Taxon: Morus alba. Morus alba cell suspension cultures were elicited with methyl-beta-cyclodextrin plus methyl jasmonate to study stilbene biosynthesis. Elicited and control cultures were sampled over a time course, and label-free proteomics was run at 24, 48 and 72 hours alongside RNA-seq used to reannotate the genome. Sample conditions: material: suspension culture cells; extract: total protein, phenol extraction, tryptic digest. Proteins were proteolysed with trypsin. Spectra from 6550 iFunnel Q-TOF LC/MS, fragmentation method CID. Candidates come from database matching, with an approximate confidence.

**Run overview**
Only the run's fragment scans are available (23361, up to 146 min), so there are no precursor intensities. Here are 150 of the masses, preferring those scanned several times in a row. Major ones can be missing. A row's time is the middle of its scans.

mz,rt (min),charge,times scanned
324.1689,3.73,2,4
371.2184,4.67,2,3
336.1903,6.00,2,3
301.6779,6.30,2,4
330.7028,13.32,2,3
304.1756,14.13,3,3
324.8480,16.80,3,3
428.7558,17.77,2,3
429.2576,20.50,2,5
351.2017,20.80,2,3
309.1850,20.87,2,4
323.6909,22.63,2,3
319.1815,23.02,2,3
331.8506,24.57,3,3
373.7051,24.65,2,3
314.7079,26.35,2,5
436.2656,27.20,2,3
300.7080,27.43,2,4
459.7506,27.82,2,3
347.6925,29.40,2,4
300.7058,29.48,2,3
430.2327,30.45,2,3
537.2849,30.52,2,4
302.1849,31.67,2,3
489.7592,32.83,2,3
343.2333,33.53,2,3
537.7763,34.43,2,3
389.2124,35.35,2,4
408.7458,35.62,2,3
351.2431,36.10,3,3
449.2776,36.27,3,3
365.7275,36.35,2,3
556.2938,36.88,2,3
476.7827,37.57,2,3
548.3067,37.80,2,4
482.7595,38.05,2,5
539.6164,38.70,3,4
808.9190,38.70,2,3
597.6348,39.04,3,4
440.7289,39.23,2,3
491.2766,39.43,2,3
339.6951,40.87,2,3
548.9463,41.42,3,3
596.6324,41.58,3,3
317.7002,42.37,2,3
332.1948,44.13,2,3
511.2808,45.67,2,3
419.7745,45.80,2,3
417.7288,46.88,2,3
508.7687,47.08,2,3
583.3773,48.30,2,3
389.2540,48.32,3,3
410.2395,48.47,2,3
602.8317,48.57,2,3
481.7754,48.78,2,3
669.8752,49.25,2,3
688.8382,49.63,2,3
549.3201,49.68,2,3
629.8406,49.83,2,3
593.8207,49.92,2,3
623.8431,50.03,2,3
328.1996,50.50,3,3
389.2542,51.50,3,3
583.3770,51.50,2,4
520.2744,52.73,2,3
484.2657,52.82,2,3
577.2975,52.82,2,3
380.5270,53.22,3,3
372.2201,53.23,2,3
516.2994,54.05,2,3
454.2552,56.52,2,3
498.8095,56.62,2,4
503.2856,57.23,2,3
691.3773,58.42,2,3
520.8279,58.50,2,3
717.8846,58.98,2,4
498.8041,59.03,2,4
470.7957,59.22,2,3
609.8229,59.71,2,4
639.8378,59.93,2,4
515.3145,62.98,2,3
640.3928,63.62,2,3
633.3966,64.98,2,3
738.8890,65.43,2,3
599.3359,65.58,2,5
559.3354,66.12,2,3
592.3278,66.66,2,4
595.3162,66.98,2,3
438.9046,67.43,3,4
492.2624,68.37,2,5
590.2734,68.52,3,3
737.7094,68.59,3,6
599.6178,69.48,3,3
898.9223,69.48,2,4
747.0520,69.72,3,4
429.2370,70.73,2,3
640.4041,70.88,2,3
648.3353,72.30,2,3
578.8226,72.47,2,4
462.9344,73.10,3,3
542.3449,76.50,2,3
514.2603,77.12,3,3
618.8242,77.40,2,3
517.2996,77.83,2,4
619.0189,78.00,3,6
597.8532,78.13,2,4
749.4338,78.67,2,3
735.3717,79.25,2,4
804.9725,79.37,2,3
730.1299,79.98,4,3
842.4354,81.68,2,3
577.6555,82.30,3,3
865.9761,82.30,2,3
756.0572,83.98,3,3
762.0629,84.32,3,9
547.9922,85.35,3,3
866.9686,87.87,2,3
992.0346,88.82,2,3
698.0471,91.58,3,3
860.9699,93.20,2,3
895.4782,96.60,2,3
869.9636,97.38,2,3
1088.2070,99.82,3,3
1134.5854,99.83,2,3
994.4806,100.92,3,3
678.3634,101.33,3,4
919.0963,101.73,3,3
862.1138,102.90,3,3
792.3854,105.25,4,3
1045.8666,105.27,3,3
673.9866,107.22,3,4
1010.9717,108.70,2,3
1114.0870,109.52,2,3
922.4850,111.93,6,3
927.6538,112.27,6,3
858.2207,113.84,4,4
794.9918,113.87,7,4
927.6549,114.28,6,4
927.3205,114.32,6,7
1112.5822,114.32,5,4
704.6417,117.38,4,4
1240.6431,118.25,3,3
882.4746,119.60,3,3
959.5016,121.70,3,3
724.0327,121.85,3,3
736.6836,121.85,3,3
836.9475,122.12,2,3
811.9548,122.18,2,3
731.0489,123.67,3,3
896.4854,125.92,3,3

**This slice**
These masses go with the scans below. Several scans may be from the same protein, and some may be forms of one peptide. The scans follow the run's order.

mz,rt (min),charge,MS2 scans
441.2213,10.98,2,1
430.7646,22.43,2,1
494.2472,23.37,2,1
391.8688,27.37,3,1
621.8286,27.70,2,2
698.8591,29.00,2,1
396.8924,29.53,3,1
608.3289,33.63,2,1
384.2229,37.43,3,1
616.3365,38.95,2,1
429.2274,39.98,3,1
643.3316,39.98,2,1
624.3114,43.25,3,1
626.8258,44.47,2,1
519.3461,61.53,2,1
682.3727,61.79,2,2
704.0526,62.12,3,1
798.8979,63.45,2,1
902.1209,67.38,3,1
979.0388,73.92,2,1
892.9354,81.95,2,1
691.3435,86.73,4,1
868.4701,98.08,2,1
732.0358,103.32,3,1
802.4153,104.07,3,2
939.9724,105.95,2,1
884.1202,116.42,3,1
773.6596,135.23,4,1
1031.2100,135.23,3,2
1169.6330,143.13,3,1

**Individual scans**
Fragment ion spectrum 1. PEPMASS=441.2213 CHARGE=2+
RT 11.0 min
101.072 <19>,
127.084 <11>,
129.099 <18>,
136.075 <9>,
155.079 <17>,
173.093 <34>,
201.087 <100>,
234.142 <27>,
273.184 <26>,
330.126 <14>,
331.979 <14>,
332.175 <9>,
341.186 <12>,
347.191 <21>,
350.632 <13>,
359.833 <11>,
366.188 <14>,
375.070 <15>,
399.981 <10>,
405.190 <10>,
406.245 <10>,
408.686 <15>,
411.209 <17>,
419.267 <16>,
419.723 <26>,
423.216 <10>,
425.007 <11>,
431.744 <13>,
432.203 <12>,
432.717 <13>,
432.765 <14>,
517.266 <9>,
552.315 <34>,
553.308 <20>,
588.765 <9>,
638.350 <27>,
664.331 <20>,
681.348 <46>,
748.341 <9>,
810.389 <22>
Best match: AEEFK[Carbamyl]SK, 0.80 or AEEFKSK[Carbamyl], 0.10
From: Glutaredoxin-dependent peroxiredoxin (L484_001936, W9SEV0, Morus notabilis)
Peak identities under the best match: 201.087 [b2], 234.142 [y2], 330.126 [b3], 332.175 [y5-H2O++], 681.348 [y5], 810.389 [y6]

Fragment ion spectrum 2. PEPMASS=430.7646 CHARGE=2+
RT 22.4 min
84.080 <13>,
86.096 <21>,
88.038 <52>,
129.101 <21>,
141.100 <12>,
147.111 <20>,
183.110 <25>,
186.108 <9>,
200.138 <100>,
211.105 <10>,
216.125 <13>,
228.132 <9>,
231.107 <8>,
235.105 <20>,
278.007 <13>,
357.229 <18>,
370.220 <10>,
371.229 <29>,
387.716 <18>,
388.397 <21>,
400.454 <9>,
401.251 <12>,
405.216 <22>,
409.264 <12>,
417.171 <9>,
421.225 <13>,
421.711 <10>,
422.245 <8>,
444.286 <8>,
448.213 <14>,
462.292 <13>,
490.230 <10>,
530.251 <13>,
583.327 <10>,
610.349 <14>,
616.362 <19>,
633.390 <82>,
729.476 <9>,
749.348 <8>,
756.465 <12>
Best match: NIK[Carbamyl]TITK, 0.90
From: mitochondrial processing peptidase (L484_021009, W9QID6, Morus notabilis)
Peak identities: 84.080 [immonium K-NH3], 86.096 [immonium L/I], 129.101 [y1-H2O], 147.111 [y1], 200.138 [a2], 211.105 [b2-NH3], 228.132 [b2], 422.245 [precursor-NH3++], 444.286 [y4-H2O], 462.292 [y4], 616.362 [y5-NH3], 633.390 [y5]

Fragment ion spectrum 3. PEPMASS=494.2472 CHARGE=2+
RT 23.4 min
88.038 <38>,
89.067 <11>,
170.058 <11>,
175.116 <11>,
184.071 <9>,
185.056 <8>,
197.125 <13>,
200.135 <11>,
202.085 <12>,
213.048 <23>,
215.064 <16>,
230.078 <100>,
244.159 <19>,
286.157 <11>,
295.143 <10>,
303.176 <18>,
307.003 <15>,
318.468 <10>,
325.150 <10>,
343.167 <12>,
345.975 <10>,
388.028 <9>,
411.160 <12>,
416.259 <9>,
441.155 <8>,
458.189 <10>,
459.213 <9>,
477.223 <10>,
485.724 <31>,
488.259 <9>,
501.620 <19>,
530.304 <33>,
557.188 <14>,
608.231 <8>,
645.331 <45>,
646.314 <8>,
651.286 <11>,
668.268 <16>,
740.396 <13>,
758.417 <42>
Best match: NDDIGGQIR, 0.50 or NDIDGGQIR, 0.40
From: Uncharacterized protein (L484_006309, W9QIJ0, Morus notabilis), if the peptide is right
Peak identities under the best match: 88.038 [immonium D], 202.085 [a2], 213.048 [b2-NH3], 230.078 [b2], 416.259 [y3], 458.189 [b4], 530.304 [y5], 758.417 [y7]

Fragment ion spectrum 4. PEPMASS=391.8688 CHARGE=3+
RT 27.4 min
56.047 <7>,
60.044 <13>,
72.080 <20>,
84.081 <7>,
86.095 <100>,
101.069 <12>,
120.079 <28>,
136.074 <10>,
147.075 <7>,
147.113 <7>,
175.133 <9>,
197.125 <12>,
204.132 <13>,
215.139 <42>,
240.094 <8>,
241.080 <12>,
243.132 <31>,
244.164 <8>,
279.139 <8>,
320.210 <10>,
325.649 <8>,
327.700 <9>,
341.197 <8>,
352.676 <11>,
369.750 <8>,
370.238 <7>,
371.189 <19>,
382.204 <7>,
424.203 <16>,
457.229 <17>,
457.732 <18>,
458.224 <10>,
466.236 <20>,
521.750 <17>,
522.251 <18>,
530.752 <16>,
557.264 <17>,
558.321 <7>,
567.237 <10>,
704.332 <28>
Best match: LEQVFSEHGK, 0.99
From: 31 kDa ribonucleoprotein (L484_018949, W9RV57, Morus notabilis)
Peak identities: 60.044 [immonium S], 72.080 [immonium V], 84.081 [immonium K-NH3], 86.095 [immonium L/I], 101.069 [immonium Q], 120.079 [immonium F], 147.113 [y1], 204.132 [y2], 215.139 [a2], 243.132 [b2], 279.139 [y5++], 341.197 [y3], 352.676 [y6++], 371.189 [b3], 457.229 [y8-H2O++], 457.732 [y8-H2O++ iso1], 466.236 [y8++], 521.750 [y9-H2O++], 522.251 [y9-NH3++], 530.752 [y9++], 557.264 [y5], 704.332 [y6]

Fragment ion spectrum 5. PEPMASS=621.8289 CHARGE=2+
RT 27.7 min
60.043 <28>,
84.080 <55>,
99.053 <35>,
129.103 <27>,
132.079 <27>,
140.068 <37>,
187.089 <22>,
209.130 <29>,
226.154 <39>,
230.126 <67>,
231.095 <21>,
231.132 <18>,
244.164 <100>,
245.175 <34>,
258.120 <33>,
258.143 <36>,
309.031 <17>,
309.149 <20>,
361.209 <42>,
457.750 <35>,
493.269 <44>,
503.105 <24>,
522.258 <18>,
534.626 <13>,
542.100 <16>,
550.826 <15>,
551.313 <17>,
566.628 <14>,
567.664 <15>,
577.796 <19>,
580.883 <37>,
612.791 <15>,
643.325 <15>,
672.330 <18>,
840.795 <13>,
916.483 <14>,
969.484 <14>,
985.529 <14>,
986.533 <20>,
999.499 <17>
Best match: AWAGKEENIPK, 0.90
From: Fructose-bisphosphate aldolase (L484_013807, W9R450, Morus notabilis)
Peak identities: 84.080 [immonium K-NH3], 129.103 [y1-H2O], 226.154 [y2-H2O], 230.126 [a2], 244.164 [y2], 258.120 [b2], 457.750 [y8++], 493.269 [y9++], 577.796 [y10-NH3++], 643.325 [b6], 985.529 [y9], 999.499 [b9]

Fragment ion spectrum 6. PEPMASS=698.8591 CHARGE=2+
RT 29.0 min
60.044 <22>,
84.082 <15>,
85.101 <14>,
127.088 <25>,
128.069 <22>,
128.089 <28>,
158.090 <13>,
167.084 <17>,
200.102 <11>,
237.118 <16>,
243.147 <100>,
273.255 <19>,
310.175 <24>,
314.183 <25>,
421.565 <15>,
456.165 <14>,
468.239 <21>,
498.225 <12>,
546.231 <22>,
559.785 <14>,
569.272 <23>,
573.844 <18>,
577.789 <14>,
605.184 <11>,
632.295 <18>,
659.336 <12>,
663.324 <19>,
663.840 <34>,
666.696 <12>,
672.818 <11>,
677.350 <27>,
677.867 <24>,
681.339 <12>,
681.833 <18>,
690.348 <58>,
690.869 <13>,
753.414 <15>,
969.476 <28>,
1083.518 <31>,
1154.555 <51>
Best match: AK[Carbamyl]ANSEATLGTYK, 0.85 or something unlisted, 0.15
From: Fructose-bisphosphate aldolase (L484_013807, W9R450, Morus notabilis)
Peak identities: 60.044 [immonium S], 243.147 [b2], 310.175 [y2], 314.183 [b3], 468.239 [y4], 498.225 [b5-NH3], 569.272 [y11-NH3++], 577.789 [y11++], 663.324 [y12++], 690.348 [precursor-NH3++], 753.414 [y7], 969.476 [y9], 1083.518 [y10], 1154.555 [y11]

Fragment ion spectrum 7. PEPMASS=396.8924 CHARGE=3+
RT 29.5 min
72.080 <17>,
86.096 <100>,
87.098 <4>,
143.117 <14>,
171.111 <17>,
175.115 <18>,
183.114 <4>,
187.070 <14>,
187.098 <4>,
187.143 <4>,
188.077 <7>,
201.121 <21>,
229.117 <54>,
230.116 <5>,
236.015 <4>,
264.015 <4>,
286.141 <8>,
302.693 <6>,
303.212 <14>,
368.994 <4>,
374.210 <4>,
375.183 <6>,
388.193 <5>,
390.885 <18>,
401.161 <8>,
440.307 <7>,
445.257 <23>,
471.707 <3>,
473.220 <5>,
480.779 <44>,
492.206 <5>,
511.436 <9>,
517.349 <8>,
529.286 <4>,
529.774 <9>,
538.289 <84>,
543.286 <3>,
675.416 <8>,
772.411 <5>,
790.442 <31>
Best match: IDAVDASTIKR, 0.99
From: mitochondrial processing peptidase (L484_021009, W9QID6, Morus notabilis)
Peak identities: 72.080 [immonium V], 86.096 [immonium L/I], 87.098 [immonium L/I iso1], 143.117 [AV-CO internal], 171.111 [AV internal], 187.070 [DA internal], 201.121 [a2], 229.117 [b2], 286.141 [DAV internal], 302.693 [y5++], 303.212 [y2], 390.885 [precursor-H2O+++], 445.257 [y8++], 480.779 [y9++], 517.349 [y4], 529.286 [y10-H2O++], 529.774 [y10-NH3++], 538.289 [y10++], 675.416 [y6], 790.442 [y7]

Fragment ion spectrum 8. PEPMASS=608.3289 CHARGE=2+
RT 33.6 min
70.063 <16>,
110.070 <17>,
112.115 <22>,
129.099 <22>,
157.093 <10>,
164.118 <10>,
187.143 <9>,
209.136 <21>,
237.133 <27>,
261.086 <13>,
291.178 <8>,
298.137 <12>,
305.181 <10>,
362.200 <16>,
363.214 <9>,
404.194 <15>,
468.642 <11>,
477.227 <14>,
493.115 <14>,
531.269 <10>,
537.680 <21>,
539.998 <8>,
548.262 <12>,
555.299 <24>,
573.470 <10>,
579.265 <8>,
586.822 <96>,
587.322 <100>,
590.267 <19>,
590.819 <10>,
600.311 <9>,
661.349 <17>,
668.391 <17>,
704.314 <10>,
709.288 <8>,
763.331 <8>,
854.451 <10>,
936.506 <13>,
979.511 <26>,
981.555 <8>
Best match: HVK[Carbamyl]FLADGSAK, 0.90
From: Glutaredoxin-dependent peroxiredoxin (L484_001936, W9SEV0, Morus notabilis)
Peak identities: 110.070 [immonium H], 209.136 [a2], 237.133 [b2], 305.181 [y3], 362.200 [y4], 477.227 [y5], 548.262 [y6], 555.299 [b4], 661.349 [y7], 668.391 [b5], 854.451 [b7], 979.511 [y9]

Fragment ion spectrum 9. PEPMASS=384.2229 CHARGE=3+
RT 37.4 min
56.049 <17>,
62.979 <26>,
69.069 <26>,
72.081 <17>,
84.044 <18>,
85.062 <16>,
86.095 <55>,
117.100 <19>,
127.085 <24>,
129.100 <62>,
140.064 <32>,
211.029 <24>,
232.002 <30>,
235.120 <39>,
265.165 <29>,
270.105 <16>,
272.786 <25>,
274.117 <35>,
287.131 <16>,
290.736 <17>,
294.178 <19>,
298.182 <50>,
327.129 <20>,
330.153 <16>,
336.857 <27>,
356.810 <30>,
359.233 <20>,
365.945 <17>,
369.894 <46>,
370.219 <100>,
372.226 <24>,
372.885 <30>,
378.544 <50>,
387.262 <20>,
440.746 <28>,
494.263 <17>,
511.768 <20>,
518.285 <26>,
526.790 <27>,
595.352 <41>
Best match: no reliable match

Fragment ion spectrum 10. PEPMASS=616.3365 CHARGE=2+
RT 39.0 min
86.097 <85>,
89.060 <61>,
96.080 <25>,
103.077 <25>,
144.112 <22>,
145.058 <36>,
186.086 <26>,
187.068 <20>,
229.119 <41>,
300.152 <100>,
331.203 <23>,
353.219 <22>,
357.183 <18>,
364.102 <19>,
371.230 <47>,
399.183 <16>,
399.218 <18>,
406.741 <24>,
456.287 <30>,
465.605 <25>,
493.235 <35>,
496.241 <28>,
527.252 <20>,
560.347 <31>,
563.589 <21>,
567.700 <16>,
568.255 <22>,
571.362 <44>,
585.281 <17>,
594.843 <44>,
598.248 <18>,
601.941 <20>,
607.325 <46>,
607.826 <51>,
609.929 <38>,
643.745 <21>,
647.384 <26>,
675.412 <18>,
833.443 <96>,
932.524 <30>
Relative to scan 7, the neutral mass is about 43.00 Da heavier. The peaks in common include scan 7's b2. Shifted by that mass: that scan's y4 to 560.347, y7 to 833.443.
Best match: IDAVDASTIK[Carbamyl]R, 0.90
From: mitochondrial processing peptidase (L484_021009, W9QID6, Morus notabilis)
Peak identities: 86.097 [immonium L/I], 187.068 [DA internal], 229.119 [b2], 300.152 [b3], 399.218 [b4], 496.241 [b5-H2O], 560.347 [y4], 585.281 [b6], 607.325 [precursor-H2O++], 607.826 [precursor-NH3++], 647.384 [y5], 833.443 [y7], 932.524 [y8]

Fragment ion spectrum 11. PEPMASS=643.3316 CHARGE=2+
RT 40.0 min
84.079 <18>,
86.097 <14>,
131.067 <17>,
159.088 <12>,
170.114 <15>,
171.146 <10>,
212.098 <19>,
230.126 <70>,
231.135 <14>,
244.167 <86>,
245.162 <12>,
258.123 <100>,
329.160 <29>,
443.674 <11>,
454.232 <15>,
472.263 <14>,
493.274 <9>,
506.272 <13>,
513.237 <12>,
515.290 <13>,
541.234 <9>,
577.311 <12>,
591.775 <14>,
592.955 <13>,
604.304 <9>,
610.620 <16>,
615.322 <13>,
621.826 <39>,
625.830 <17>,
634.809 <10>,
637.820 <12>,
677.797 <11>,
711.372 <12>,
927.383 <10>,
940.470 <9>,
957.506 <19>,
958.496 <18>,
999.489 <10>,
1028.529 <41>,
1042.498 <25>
Best match: AWAGK[Carbamyl]EENIPK, 0.30 or something unlisted, 0.70
From: Fructose-bisphosphate aldolase (L484_013807, W9R450, Morus notabilis), if the peptide is right
Peak identities: 86.097 [immonium L/I], 230.126 [a2], 244.167 [y2], 258.123 [b2], 329.160 [b3], 454.232 [ENIP internal], 513.237 [b9-NH3++], 634.809 [precursor-NH3++], 711.372 [y6-H2O], 940.470 [y8-NH3], 957.506 [y8], 1028.529 [y9], 1042.498 [b9]

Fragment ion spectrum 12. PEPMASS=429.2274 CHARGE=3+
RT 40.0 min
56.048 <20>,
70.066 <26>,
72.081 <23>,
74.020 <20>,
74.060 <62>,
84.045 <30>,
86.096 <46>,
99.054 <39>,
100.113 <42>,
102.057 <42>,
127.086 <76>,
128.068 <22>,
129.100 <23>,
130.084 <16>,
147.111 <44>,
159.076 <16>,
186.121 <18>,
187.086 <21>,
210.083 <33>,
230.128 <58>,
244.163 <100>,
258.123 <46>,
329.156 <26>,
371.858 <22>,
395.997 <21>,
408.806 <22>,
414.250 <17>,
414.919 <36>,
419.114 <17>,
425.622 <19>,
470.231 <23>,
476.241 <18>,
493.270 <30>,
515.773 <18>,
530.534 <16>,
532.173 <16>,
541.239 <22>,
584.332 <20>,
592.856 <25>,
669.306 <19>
Best match: not identified

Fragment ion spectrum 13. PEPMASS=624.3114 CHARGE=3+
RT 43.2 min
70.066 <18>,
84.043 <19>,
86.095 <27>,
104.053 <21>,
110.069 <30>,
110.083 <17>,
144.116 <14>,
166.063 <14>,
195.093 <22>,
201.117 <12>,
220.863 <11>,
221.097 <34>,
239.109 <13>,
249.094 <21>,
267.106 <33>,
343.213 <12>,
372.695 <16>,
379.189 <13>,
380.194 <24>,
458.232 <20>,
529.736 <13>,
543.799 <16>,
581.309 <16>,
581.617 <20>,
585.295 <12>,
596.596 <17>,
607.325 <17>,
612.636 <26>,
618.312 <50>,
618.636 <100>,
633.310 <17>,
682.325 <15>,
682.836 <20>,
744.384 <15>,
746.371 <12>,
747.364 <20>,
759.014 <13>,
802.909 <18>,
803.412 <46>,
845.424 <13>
Best match: EHLQNYIQTHYTAPR, 0.90
From: mitochondrial processing peptidase (L484_021009, W9QID6, Morus notabilis)
Peak identities: 70.066 [immonium P], 84.043 [immonium E-H2O], 86.095 [immonium L/I], 110.069 [immonium H], 249.094 [b2-H2O], 267.106 [b2], 343.213 [y3], 372.695 [y6++], 380.194 [b3], 607.325 [y5], 618.312 [precursor-H2O+++], 618.636 [precursor-NH3+++], 744.384 [y6], 746.371 [y12++], 802.909 [y13++], 845.424 [y7]

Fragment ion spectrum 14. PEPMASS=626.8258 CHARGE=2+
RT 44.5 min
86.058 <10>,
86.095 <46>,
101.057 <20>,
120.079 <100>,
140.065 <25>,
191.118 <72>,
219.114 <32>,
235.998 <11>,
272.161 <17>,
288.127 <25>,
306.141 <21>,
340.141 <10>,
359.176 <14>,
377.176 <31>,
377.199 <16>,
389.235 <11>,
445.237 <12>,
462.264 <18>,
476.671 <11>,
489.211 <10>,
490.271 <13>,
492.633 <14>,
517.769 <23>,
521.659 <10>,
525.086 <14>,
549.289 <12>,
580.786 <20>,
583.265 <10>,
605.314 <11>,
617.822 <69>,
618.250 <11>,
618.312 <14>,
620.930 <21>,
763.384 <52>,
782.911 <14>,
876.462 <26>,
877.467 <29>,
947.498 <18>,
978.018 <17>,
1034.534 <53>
Best match: FASAISETGEIK, 0.90
From: D-3-phosphoglycerate dehydrogenase (L484_027470, W9RY65, Morus notabilis)
Peak identities: 86.095 [immonium L/I], 120.079 [immonium F], 191.118 [a2], 219.114 [b2], 272.161 [SAI internal], 288.127 [b3-H2O], 306.141 [b3], 359.176 [b4-H2O], 377.176 [b4], 389.235 [y3], 490.271 [b5], 517.769 [y10++], 617.822 [precursor-H2O++], 618.312 [precursor-NH3++], 763.384 [y7], 876.462 [y8], 877.467 [y8 iso1], 947.498 [y9], 1034.534 [y10]

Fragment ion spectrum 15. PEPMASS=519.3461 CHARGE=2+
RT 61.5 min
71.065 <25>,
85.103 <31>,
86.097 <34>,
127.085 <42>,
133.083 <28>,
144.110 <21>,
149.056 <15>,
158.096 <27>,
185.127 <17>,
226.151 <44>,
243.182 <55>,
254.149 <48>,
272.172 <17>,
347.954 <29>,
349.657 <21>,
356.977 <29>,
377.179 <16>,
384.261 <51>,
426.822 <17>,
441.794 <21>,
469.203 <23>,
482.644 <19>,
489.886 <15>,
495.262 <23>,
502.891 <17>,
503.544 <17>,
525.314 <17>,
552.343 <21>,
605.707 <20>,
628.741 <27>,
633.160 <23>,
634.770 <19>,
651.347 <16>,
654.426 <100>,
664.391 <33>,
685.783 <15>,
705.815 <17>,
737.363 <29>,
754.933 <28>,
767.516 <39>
Best match: unidentified

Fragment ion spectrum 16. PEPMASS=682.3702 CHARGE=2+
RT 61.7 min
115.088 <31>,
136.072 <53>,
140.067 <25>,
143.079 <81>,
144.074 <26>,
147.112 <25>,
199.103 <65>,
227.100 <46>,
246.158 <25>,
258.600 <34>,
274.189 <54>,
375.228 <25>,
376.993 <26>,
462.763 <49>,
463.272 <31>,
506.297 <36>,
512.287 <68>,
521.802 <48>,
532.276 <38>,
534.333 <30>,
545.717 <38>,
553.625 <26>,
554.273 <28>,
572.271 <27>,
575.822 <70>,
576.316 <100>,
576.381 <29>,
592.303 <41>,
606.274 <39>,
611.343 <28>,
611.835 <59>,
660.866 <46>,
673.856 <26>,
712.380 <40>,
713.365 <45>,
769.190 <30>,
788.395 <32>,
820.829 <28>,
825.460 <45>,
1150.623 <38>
Best match: [Carbamyl]-VAPEVIAEHTVR, 0.85 or something unlisted, 0.15
From: Fructose-bisphosphate aldolase (L484_013807, W9R450, Morus notabilis)
Peak identities: 115.088 [a1], 143.079 [b1], 274.189 [y2], 462.763 [y8++], 512.287 [y4], 575.822 [y10++], 611.343 [y11++], 673.856 [precursor-NH3++], 712.380 [y6], 825.460 [y7], 1150.623 [y10]

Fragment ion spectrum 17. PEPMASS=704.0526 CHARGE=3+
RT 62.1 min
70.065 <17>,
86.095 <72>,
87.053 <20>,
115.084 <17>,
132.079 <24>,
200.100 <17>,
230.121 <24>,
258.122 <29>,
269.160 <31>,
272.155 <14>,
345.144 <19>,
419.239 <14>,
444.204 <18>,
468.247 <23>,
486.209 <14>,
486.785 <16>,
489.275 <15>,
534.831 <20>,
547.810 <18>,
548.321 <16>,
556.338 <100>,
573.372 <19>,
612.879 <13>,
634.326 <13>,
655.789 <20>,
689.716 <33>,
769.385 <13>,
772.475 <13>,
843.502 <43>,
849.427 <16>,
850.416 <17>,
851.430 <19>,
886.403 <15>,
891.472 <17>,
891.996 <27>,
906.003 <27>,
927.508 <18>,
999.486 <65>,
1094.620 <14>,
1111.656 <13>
Best match: AWAGKEENIPK[Carbamyl]AQAALLTR, 0.40 or something unlisted, 0.60
From: Fructose-bisphosphate aldolase (L484_013807, W9R450, Morus notabilis), if the peptide is right
Peak identities: 70.065 [immonium P], 86.095 [immonium L/I], 258.122 [b2], 269.160 [PK[Carbamyl] internal], 444.204 [GKEE internal], 547.810 [y10-NH3++], 556.338 [y10++], 573.372 [y5], 612.879 [y11++], 634.326 [b11++], 769.385 [b14++], 772.475 [y7], 843.502 [y8], 886.403 [b8], 999.486 [b9], 1094.620 [y10-NH3], 1111.656 [y10]

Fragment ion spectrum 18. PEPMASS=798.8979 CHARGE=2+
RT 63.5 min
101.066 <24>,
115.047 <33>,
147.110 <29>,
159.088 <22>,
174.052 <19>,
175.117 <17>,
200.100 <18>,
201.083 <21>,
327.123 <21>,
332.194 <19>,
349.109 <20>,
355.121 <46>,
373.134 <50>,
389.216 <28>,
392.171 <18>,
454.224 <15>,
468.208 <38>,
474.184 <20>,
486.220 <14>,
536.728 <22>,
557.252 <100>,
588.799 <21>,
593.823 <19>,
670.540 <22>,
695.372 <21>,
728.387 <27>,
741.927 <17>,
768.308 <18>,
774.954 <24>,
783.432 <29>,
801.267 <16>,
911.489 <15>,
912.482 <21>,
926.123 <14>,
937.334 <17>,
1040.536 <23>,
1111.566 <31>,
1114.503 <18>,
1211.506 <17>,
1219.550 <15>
Best match: [Formyl]-GDATLAEGAAESLHVK, 0.40 or something unlisted, 0.60
From: Fructose-bisphosphate aldolase (L484_013807, W9R450, Morus notabilis), if the peptide is right
Peak identities: 147.110 [y1], 200.100 [GAA internal], 355.121 [b4-H2O], 373.134 [b4], 468.208 [b5-H2O], 486.220 [b5], 557.252 [b6], 695.372 [y6-NH3], 783.432 [y7], 911.489 [y9], 1040.536 [y10], 1111.566 [y11]

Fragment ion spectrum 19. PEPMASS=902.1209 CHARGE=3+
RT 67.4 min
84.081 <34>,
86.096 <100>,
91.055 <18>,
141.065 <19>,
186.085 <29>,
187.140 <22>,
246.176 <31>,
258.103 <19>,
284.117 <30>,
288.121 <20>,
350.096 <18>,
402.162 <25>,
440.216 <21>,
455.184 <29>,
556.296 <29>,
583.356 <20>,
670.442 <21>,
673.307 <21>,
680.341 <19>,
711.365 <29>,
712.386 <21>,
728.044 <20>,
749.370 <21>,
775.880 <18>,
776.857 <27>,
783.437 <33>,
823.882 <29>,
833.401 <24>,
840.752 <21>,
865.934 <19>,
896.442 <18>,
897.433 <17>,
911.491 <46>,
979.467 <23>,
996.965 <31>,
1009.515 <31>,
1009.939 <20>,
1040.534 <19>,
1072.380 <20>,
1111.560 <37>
Best match: ANSEATLGTYKGDATLAEGAAESLHVK, 0.90
From: Fructose-bisphosphate aldolase (L484_013807, W9R450, Morus notabilis)
Peak identities: 84.081 [immonium K-NH3], 86.096 [immonium L/I], 186.085 [b2], 288.121 [SEA internal], 402.162 [b4], 455.184 [b5-H2O], 556.296 [y11++], 583.356 [y5], 712.386 [y6], 775.880 [y16-H2O++], 783.437 [y7], 896.442 [precursor-NH3+++], 897.433 [b18++], 911.491 [y9], 996.965 [b21++], 1009.515 [y20++], 1040.534 [y10], 1111.560 [y11]

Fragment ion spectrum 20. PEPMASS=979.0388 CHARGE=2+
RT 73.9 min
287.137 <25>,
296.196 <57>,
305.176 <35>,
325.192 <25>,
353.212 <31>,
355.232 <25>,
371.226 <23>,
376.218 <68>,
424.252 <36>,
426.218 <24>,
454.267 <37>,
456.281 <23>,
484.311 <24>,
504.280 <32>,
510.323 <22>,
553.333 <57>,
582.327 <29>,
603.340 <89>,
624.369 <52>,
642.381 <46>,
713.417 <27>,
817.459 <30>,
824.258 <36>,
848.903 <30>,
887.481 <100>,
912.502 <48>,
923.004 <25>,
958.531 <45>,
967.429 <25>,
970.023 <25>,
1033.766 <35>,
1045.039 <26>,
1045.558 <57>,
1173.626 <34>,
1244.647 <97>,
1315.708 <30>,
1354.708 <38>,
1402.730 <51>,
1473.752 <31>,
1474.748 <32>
Best match: LSLVAASAAQSAANVVQAGTK, 0.99
From: ADP-ribosylation factor GTPase-activating protein AGD7 (L484_021321, W9SIL7, Morus notabilis)
Peak identities: 296.196 [b3-H2O], 305.176 [y3], 355.232 [LVAA internal], 371.226 [SLVA internal], 376.218 [y4], 484.311 [b5], 504.280 [y5], 603.340 [y6], 624.369 [b7-H2O], 642.381 [b7], 713.417 [b8], 887.481 [y9], 912.502 [b10], 958.531 [y10], 970.023 [precursor-H2O++], 1045.558 [y11], 1173.626 [y12], 1244.647 [y13], 1315.708 [y14], 1354.708 [b15], 1402.730 [y15], 1473.752 [y16], 1474.748 [y16 iso1]

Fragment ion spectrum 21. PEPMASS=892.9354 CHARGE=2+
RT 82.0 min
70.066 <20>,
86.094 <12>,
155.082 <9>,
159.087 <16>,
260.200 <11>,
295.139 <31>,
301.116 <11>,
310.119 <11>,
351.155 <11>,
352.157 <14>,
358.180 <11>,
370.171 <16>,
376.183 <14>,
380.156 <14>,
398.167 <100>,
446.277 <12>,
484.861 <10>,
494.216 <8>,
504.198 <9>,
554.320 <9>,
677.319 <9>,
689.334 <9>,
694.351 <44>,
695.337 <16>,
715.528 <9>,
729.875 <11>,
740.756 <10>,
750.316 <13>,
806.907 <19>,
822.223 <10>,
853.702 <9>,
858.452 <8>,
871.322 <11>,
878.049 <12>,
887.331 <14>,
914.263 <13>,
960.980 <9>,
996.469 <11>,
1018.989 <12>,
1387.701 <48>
Best match: DGPGAPGGESWTVQWLK, 0.90
From: L-ascorbate peroxidase (L484_013363, W9QYX9, Morus notabilis)
Peak identities: 70.066 [immonium P], 86.094 [immonium L/I], 155.082 [GP internal], 260.200 [y2], 370.171 [a5], 380.156 [b5-H2O], 398.167 [b5], 446.277 [y3], 694.351 [y12++], 729.875 [y13++], 806.907 [y15++], 1387.701 [y12]

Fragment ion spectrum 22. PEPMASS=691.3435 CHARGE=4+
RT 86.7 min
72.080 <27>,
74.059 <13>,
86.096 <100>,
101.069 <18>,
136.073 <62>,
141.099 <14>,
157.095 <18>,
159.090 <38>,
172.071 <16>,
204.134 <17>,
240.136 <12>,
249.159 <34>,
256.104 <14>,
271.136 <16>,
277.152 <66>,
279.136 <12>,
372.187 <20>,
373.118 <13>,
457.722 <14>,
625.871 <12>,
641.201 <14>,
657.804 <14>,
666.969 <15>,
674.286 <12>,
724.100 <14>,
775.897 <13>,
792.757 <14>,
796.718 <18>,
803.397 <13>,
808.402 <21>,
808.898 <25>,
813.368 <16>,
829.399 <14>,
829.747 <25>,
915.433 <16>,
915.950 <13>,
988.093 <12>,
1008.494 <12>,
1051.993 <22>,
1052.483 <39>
Best match: IYVGNLSWDVDNGRLEQVFSEHGK, 0.90
From: 31 kDa ribonucleoprotein (L484_018949, W9RV57, Morus notabilis)
Peak identities: 72.080 [immonium V], 74.059 [y1++], 86.096 [immonium L/I], 101.069 [immonium Q], 136.073 [immonium Y], 157.095 [VG internal], 159.090 [immonium W], 172.071 [GN internal], 204.134 [y2], 249.159 [a2], 271.136 [VGN internal], 277.152 [b2], 279.136 [y5++], 372.187 [GNLS internal], 457.722 [y8-NH3++], 803.397 [y7], 808.402 [y14++], 808.898 [y14++ iso1], 829.399 [y22+++], 915.433 [y16++], 1051.993 [y18++]

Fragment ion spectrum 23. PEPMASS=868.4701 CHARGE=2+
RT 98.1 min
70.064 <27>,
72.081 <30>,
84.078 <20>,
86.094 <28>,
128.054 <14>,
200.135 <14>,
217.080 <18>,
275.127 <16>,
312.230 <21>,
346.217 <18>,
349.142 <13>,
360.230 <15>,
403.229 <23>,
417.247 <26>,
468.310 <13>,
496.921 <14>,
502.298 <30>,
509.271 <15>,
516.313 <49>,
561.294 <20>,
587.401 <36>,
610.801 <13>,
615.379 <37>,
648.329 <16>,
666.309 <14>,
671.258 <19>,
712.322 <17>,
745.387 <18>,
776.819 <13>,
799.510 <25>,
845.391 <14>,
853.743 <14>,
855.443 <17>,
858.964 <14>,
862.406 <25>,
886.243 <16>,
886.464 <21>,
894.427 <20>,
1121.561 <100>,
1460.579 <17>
Best match: unassigned

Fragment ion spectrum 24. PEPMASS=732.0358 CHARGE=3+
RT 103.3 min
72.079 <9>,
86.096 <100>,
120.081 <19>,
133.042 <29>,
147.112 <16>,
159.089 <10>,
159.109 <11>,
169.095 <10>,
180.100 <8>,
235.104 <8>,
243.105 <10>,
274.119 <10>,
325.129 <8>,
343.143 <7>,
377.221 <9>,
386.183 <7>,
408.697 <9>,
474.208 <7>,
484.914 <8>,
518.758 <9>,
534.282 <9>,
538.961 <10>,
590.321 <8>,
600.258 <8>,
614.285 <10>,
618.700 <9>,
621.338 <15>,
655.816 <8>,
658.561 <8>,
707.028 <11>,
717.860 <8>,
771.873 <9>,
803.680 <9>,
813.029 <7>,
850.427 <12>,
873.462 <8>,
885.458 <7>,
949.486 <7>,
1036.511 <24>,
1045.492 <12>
Best match: SK[Carbamyl]GVDELLC[Carbamidomethyl]ISVNDPFVMK, 0.25 or [Carbamyl]-SKGVDELLC[Carbamidomethyl]ISVNDPFVMK, 0.15 or something unlisted, 0.60
From: Glutaredoxin-dependent peroxiredoxin (L484_001936, W9SEV0, Morus notabilis), if the peptide is right
Peak identities under the best match: 72.079 [immonium V], 86.096 [immonium L/I], 120.081 [immonium F], 133.042 [immonium C(cam)], 147.112 [y1], 274.119 [LC[Carbamidomethyl] internal], 377.221 [y3], 518.758 [y9++], 621.338 [y5], 850.427 [y7], 885.458 [b8], 949.486 [y8], 1036.511 [y9], 1045.492 [b9]

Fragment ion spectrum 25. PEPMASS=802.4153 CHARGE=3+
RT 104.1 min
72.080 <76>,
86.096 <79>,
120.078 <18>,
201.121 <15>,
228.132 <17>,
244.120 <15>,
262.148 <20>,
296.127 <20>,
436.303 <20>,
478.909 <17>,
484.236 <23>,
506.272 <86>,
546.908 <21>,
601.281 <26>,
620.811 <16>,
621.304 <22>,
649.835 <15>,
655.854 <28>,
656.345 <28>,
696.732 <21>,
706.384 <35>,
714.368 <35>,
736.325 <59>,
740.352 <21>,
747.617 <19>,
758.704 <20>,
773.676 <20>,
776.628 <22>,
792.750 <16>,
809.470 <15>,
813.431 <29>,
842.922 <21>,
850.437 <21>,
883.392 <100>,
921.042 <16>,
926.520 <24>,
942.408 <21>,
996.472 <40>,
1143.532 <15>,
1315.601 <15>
Best match: KDEDLLVLPTDAVLFDDPSFR, 0.99
From: L-ascorbate peroxidase (L484_013363, W9QYX9, Morus notabilis)
Peak identities: 72.080 [immonium V], 86.096 [immonium L/I], 120.078 [immonium F], 484.236 [PTDAV internal], 506.272 [y4], 601.281 [b5], 621.304 [y5], 655.854 [b12++], 714.368 [b6], 736.325 [y6], 740.352 [y13++], 813.431 [b7], 883.392 [y7], 926.520 [b8], 996.472 [y8]

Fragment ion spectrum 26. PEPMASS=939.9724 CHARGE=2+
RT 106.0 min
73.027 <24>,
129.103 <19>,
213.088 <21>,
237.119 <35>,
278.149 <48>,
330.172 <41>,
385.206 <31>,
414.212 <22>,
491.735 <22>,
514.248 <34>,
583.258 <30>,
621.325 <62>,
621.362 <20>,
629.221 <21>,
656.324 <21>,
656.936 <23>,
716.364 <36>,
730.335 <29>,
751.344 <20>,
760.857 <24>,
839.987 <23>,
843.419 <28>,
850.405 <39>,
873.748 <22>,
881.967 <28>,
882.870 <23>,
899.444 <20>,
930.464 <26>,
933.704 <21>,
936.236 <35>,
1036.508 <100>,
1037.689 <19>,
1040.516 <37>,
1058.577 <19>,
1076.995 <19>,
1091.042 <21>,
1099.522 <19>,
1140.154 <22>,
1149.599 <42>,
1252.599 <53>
Best match: GVDELLCISVNDPFVMK, 0.90
From: Glutaredoxin-dependent peroxiredoxin (L484_001936, W9SEV0, Morus notabilis)
Peak identities: 129.103 [a2], 278.149 [y2], 514.248 [b5], 730.335 [b7], 843.419 [b8], 850.405 [y7], 930.464 [b9], 1036.508 [y9], 1149.599 [y10], 1252.599 [y11]

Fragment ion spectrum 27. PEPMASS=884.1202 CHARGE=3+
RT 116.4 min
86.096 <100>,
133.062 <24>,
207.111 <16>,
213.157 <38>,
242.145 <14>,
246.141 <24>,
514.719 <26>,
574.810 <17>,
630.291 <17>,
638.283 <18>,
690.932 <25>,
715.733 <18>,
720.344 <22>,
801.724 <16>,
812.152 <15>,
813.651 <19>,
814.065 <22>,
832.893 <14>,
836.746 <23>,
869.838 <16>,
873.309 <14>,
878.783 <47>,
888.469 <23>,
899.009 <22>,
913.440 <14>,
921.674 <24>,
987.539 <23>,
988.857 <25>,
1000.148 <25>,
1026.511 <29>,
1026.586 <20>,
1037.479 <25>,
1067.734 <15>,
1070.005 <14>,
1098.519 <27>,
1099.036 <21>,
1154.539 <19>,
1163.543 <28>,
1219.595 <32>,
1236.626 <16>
Best match: VILEGSPESPLDFIQVQIANVESK and a calcium ion in place of two protons (+37.947 Da), position not fixed by the fragments, 0.40 or something unlisted, 0.60
From: D-3-phosphoglycerate dehydrogenase (L484_027470, W9RY65, Morus notabilis), if the peptide is right
Peak identities: 86.096 [immonium L/I], 213.157 [b2], 888.469 [y8], 913.440 [y16++], 987.539 [y9], 1070.005 [y19++], 1098.519 [y20++], 1154.539 [y21-NH3++], 1219.595 [y22++]

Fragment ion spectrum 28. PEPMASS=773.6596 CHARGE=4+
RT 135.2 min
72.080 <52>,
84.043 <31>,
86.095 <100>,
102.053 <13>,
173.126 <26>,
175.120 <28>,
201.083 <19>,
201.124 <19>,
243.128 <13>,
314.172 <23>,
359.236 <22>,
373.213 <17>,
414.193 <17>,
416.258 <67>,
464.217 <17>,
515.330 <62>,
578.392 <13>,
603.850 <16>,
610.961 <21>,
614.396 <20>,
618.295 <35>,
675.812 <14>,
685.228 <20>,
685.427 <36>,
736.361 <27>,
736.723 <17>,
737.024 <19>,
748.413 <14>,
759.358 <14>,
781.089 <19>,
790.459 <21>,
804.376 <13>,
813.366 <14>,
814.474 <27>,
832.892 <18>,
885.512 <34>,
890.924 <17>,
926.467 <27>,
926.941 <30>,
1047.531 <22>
Best match: VTATPHLGASTMEAQEGVAIEIAEAVVGALR, 0.90
From: D-3-phosphoglycerate dehydrogenase (L484_027470, W9RY65, Morus notabilis)
Peak identities: 72.080 [immonium V], 84.043 [immonium E-H2O], 86.095 [immonium L/I], 102.053 [immonium E], 173.126 [a2], 175.120 [y1], 201.124 [b2], 314.172 [AIE internal], 359.236 [y3], 373.213 [b4], 416.258 [y4], 515.330 [y5], 614.396 [y6], 685.427 [y7], 804.376 [b16-NH3++], 814.474 [y8], 832.892 [b17-NH3++], 885.512 [y9], 890.924 [b18++], 926.467 [b19++], 1047.531 [b21++]

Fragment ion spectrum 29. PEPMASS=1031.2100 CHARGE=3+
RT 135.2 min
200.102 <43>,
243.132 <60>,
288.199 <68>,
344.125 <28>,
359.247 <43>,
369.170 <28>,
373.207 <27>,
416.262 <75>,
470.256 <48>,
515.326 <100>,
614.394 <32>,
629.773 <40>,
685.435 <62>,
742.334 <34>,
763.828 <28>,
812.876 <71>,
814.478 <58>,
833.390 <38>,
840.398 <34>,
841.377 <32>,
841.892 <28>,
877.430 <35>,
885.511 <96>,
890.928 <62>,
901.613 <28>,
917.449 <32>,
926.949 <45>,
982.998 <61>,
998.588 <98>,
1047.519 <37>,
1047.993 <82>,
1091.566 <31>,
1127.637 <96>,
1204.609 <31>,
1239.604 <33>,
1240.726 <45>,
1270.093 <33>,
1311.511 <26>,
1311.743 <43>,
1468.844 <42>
Same neutral mass as scan 28, at another charge and at about the same time. Recurring here: that scan's b18++, b21++, y4, y5, y6, y7, y8 and y9.
Best match: VTATPHLGASTMEAQEGVAIEIAEAVVGALR, 0.99
From: D-3-phosphoglycerate dehydrogenase (L484_027470, W9RY65, Morus notabilis)
Peak identities: 200.102 [AQ internal], 243.132 [IE internal], 288.199 [y2], 359.247 [y3], 373.207 [b4], 416.262 [y4], 470.256 [b5], 515.326 [y5], 614.394 [y6], 685.435 [y7], 812.876 [b16++], 814.478 [y8], 885.511 [y9], 890.928 [b18++], 917.449 [b19-H2O++], 982.998 [b20++], 998.588 [y10], 1047.519 [b21++], 1127.637 [y11], 1239.604 [b25++], 1240.726 [y12], 1311.743 [y13]

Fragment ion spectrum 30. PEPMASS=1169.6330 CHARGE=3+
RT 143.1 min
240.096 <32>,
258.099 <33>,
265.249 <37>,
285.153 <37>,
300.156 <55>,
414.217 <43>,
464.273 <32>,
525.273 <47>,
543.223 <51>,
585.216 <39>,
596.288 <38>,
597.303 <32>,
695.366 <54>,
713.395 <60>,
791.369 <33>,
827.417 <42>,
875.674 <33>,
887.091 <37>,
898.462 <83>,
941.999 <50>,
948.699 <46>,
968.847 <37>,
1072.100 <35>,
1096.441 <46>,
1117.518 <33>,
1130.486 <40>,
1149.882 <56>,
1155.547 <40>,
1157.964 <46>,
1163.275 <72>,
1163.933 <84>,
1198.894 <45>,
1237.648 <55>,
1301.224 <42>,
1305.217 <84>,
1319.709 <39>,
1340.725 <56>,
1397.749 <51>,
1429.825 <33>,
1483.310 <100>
Best match: GELAATAVNAPMVPAEVLTELK[Carbamyl]PFVELAEKLGR, 0.20 or GELAATAVNAPMVPAEVLTELKPFVELAEK[Carbamyl]LGR, 0.05 or something unlisted, 0.75
From: D-3-phosphoglycerate dehydrogenase (L484_027470, W9RY65, Morus notabilis), if the peptide is right
Peak identities under the best match: 285.153 [AVN internal], 300.156 [b3], 525.273 [b6-H2O], 695.366 [b8-H2O], 713.395 [b8], 827.417 [b9], 898.462 [b10], 1305.217 [y23++], 1340.725 [y24++], 1397.749 [y25++], 1429.825 [y12]

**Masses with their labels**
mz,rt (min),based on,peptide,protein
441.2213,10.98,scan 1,AEEFK[Carbamyl]SK (site uncertain),Glutaredoxin-dependent peroxiredoxin (W9SEV0)
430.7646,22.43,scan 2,NIK[Carbamyl]TITK,mitochondrial processing peptidase (W9QID6)
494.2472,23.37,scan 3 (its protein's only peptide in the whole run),NDDIGGQIR (only a guess),"Uncharacterized protein (W9QIJ0), if the peptide is right (rests on one peptide)"
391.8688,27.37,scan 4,LEQVFSEHGK,31 kDa ribonucleoprotein (W9RV57)
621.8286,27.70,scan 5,AWAGKEENIPK,Fructose-bisphosphate aldolase (W9R450)
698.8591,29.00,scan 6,AK[Carbamyl]ANSEATLGTYK,Fructose-bisphosphate aldolase (W9R450)
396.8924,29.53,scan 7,IDAVDASTIKR,mitochondrial processing peptidase (W9QID6)
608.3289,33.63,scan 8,HVK[Carbamyl]FLADGSAK,Glutaredoxin-dependent peroxiredoxin (W9SEV0)
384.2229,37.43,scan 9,unknown,-
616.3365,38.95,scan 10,IDAVDASTIK[Carbamyl]R,mitochondrial processing peptidase (W9QID6)
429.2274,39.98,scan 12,unknown,-
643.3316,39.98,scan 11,AWAGK[Carbamyl]EENIPK (only a guess),"Fructose-bisphosphate aldolase (W9R450), if the peptide is right"
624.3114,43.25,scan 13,EHLQNYIQTHYTAPR,mitochondrial processing peptidase (W9QID6)
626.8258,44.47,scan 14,FASAISETGEIK,D-3-phosphoglycerate dehydrogenase (W9RY65)
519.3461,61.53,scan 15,unknown,-
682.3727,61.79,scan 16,[Carbamyl]-VAPEVIAEHTVR,Fructose-bisphosphate aldolase (W9R450)
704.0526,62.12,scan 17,AWAGKEENIPK[Carbamyl]AQAALLTR (only a guess),"Fructose-bisphosphate aldolase (W9R450), if the peptide is right"
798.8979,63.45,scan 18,[Formyl]-GDATLAEGAAESLHVK (only a guess),"Fructose-bisphosphate aldolase (W9R450), if the peptide is right"
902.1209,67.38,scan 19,ANSEATLGTYKGDATLAEGAAESLHVK,Fructose-bisphosphate aldolase (W9R450)
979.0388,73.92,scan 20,LSLVAASAAQSAANVVQAGTK,ADP-ribosylation factor GTPase-activating protein AGD7 (W9SIL7)
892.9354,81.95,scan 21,DGPGAPGGESWTVQWLK,L-ascorbate peroxidase (W9QYX9)
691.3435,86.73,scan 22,IYVGNLSWDVDNGRLEQVFSEHGK,31 kDa ribonucleoprotein (W9RV57)
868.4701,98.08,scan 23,unknown,-
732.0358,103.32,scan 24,SK[Carbamyl]GVDELLC[Carbamidomethyl]ISVNDPFVMK (only a guess),"Glutaredoxin-dependent peroxiredoxin (W9SEV0), if the peptide is right"
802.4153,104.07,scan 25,KDEDLLVLPTDAVLFDDPSFR,L-ascorbate peroxidase (W9QYX9)
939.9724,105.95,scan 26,GVDELLCISVNDPFVMK,Glutaredoxin-dependent peroxiredoxin (W9SEV0)
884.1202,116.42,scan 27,"VILEGSPESPLDFIQVQIANVESK plus a calcium ion in place of two protons (+37.947 Da), site not determined (only a guess)","D-3-phosphoglycerate dehydrogenase (W9RY65), if the peptide is right"
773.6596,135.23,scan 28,VTATPHLGASTMEAQEGVAIEIAEAVVGALR,D-3-phosphoglycerate dehydrogenase (W9RY65)
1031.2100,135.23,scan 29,VTATPHLGASTMEAQEGVAIEIAEAVVGALR,D-3-phosphoglycerate dehydrogenase (W9RY65)
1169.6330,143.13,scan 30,GELAATAVNAPMVPAEVLTELK[Carbamyl]PFVELAEKLGR (only a guess),"D-3-phosphoglycerate dehydrogenase (W9RY65), if the peptide is right"

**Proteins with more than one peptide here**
- Scans 1, 8 and 26: 3 peptides of Glutaredoxin-dependent peroxiredoxin (L484_001936, W9SEV0, Morus notabilis). These scans cover residues 63-86 and 97-107 of its 162 residues. Scan 24 may belong here too.
- Scans 2, 7, 10 and 13: 3 peptides of mitochondrial processing peptidase (L484_021009, W9QID6, Morus notabilis). These scans cover residues 260-281 and 487-497 of its 534 residues.
- Scans 4 and 22: 2 peptides of 31 kDa ribonucleoprotein (L484_018949, W9RV57, Morus notabilis). These scans cover residues 237-260 of its 319 residues.
- Scans 5, 6, 16 and 19: 4 peptides of Fructose-bisphosphate aldolase (L484_013807, W9R450, Morus notabilis). These scans cover residues 238-249, 307-317 and 326-354 of its 358 residues. Scans 11, 17 and 18 may belong here too.
- Scans 14, 28 and 29: 2 peptides of D-3-phosphoglycerate dehydrogenase (L484_027470, W9RY65, Morus notabilis). These scans cover residues 151-181 and 309-320 of its 420 residues. Scans 27 and 30 may belong here too.
- Scans 21 and 25: 2 peptides of L-ascorbate peroxidase (L484_013363, W9QYX9, Morus notabilis). These scans cover residues 261-277 and 290-310 of its 420 residues.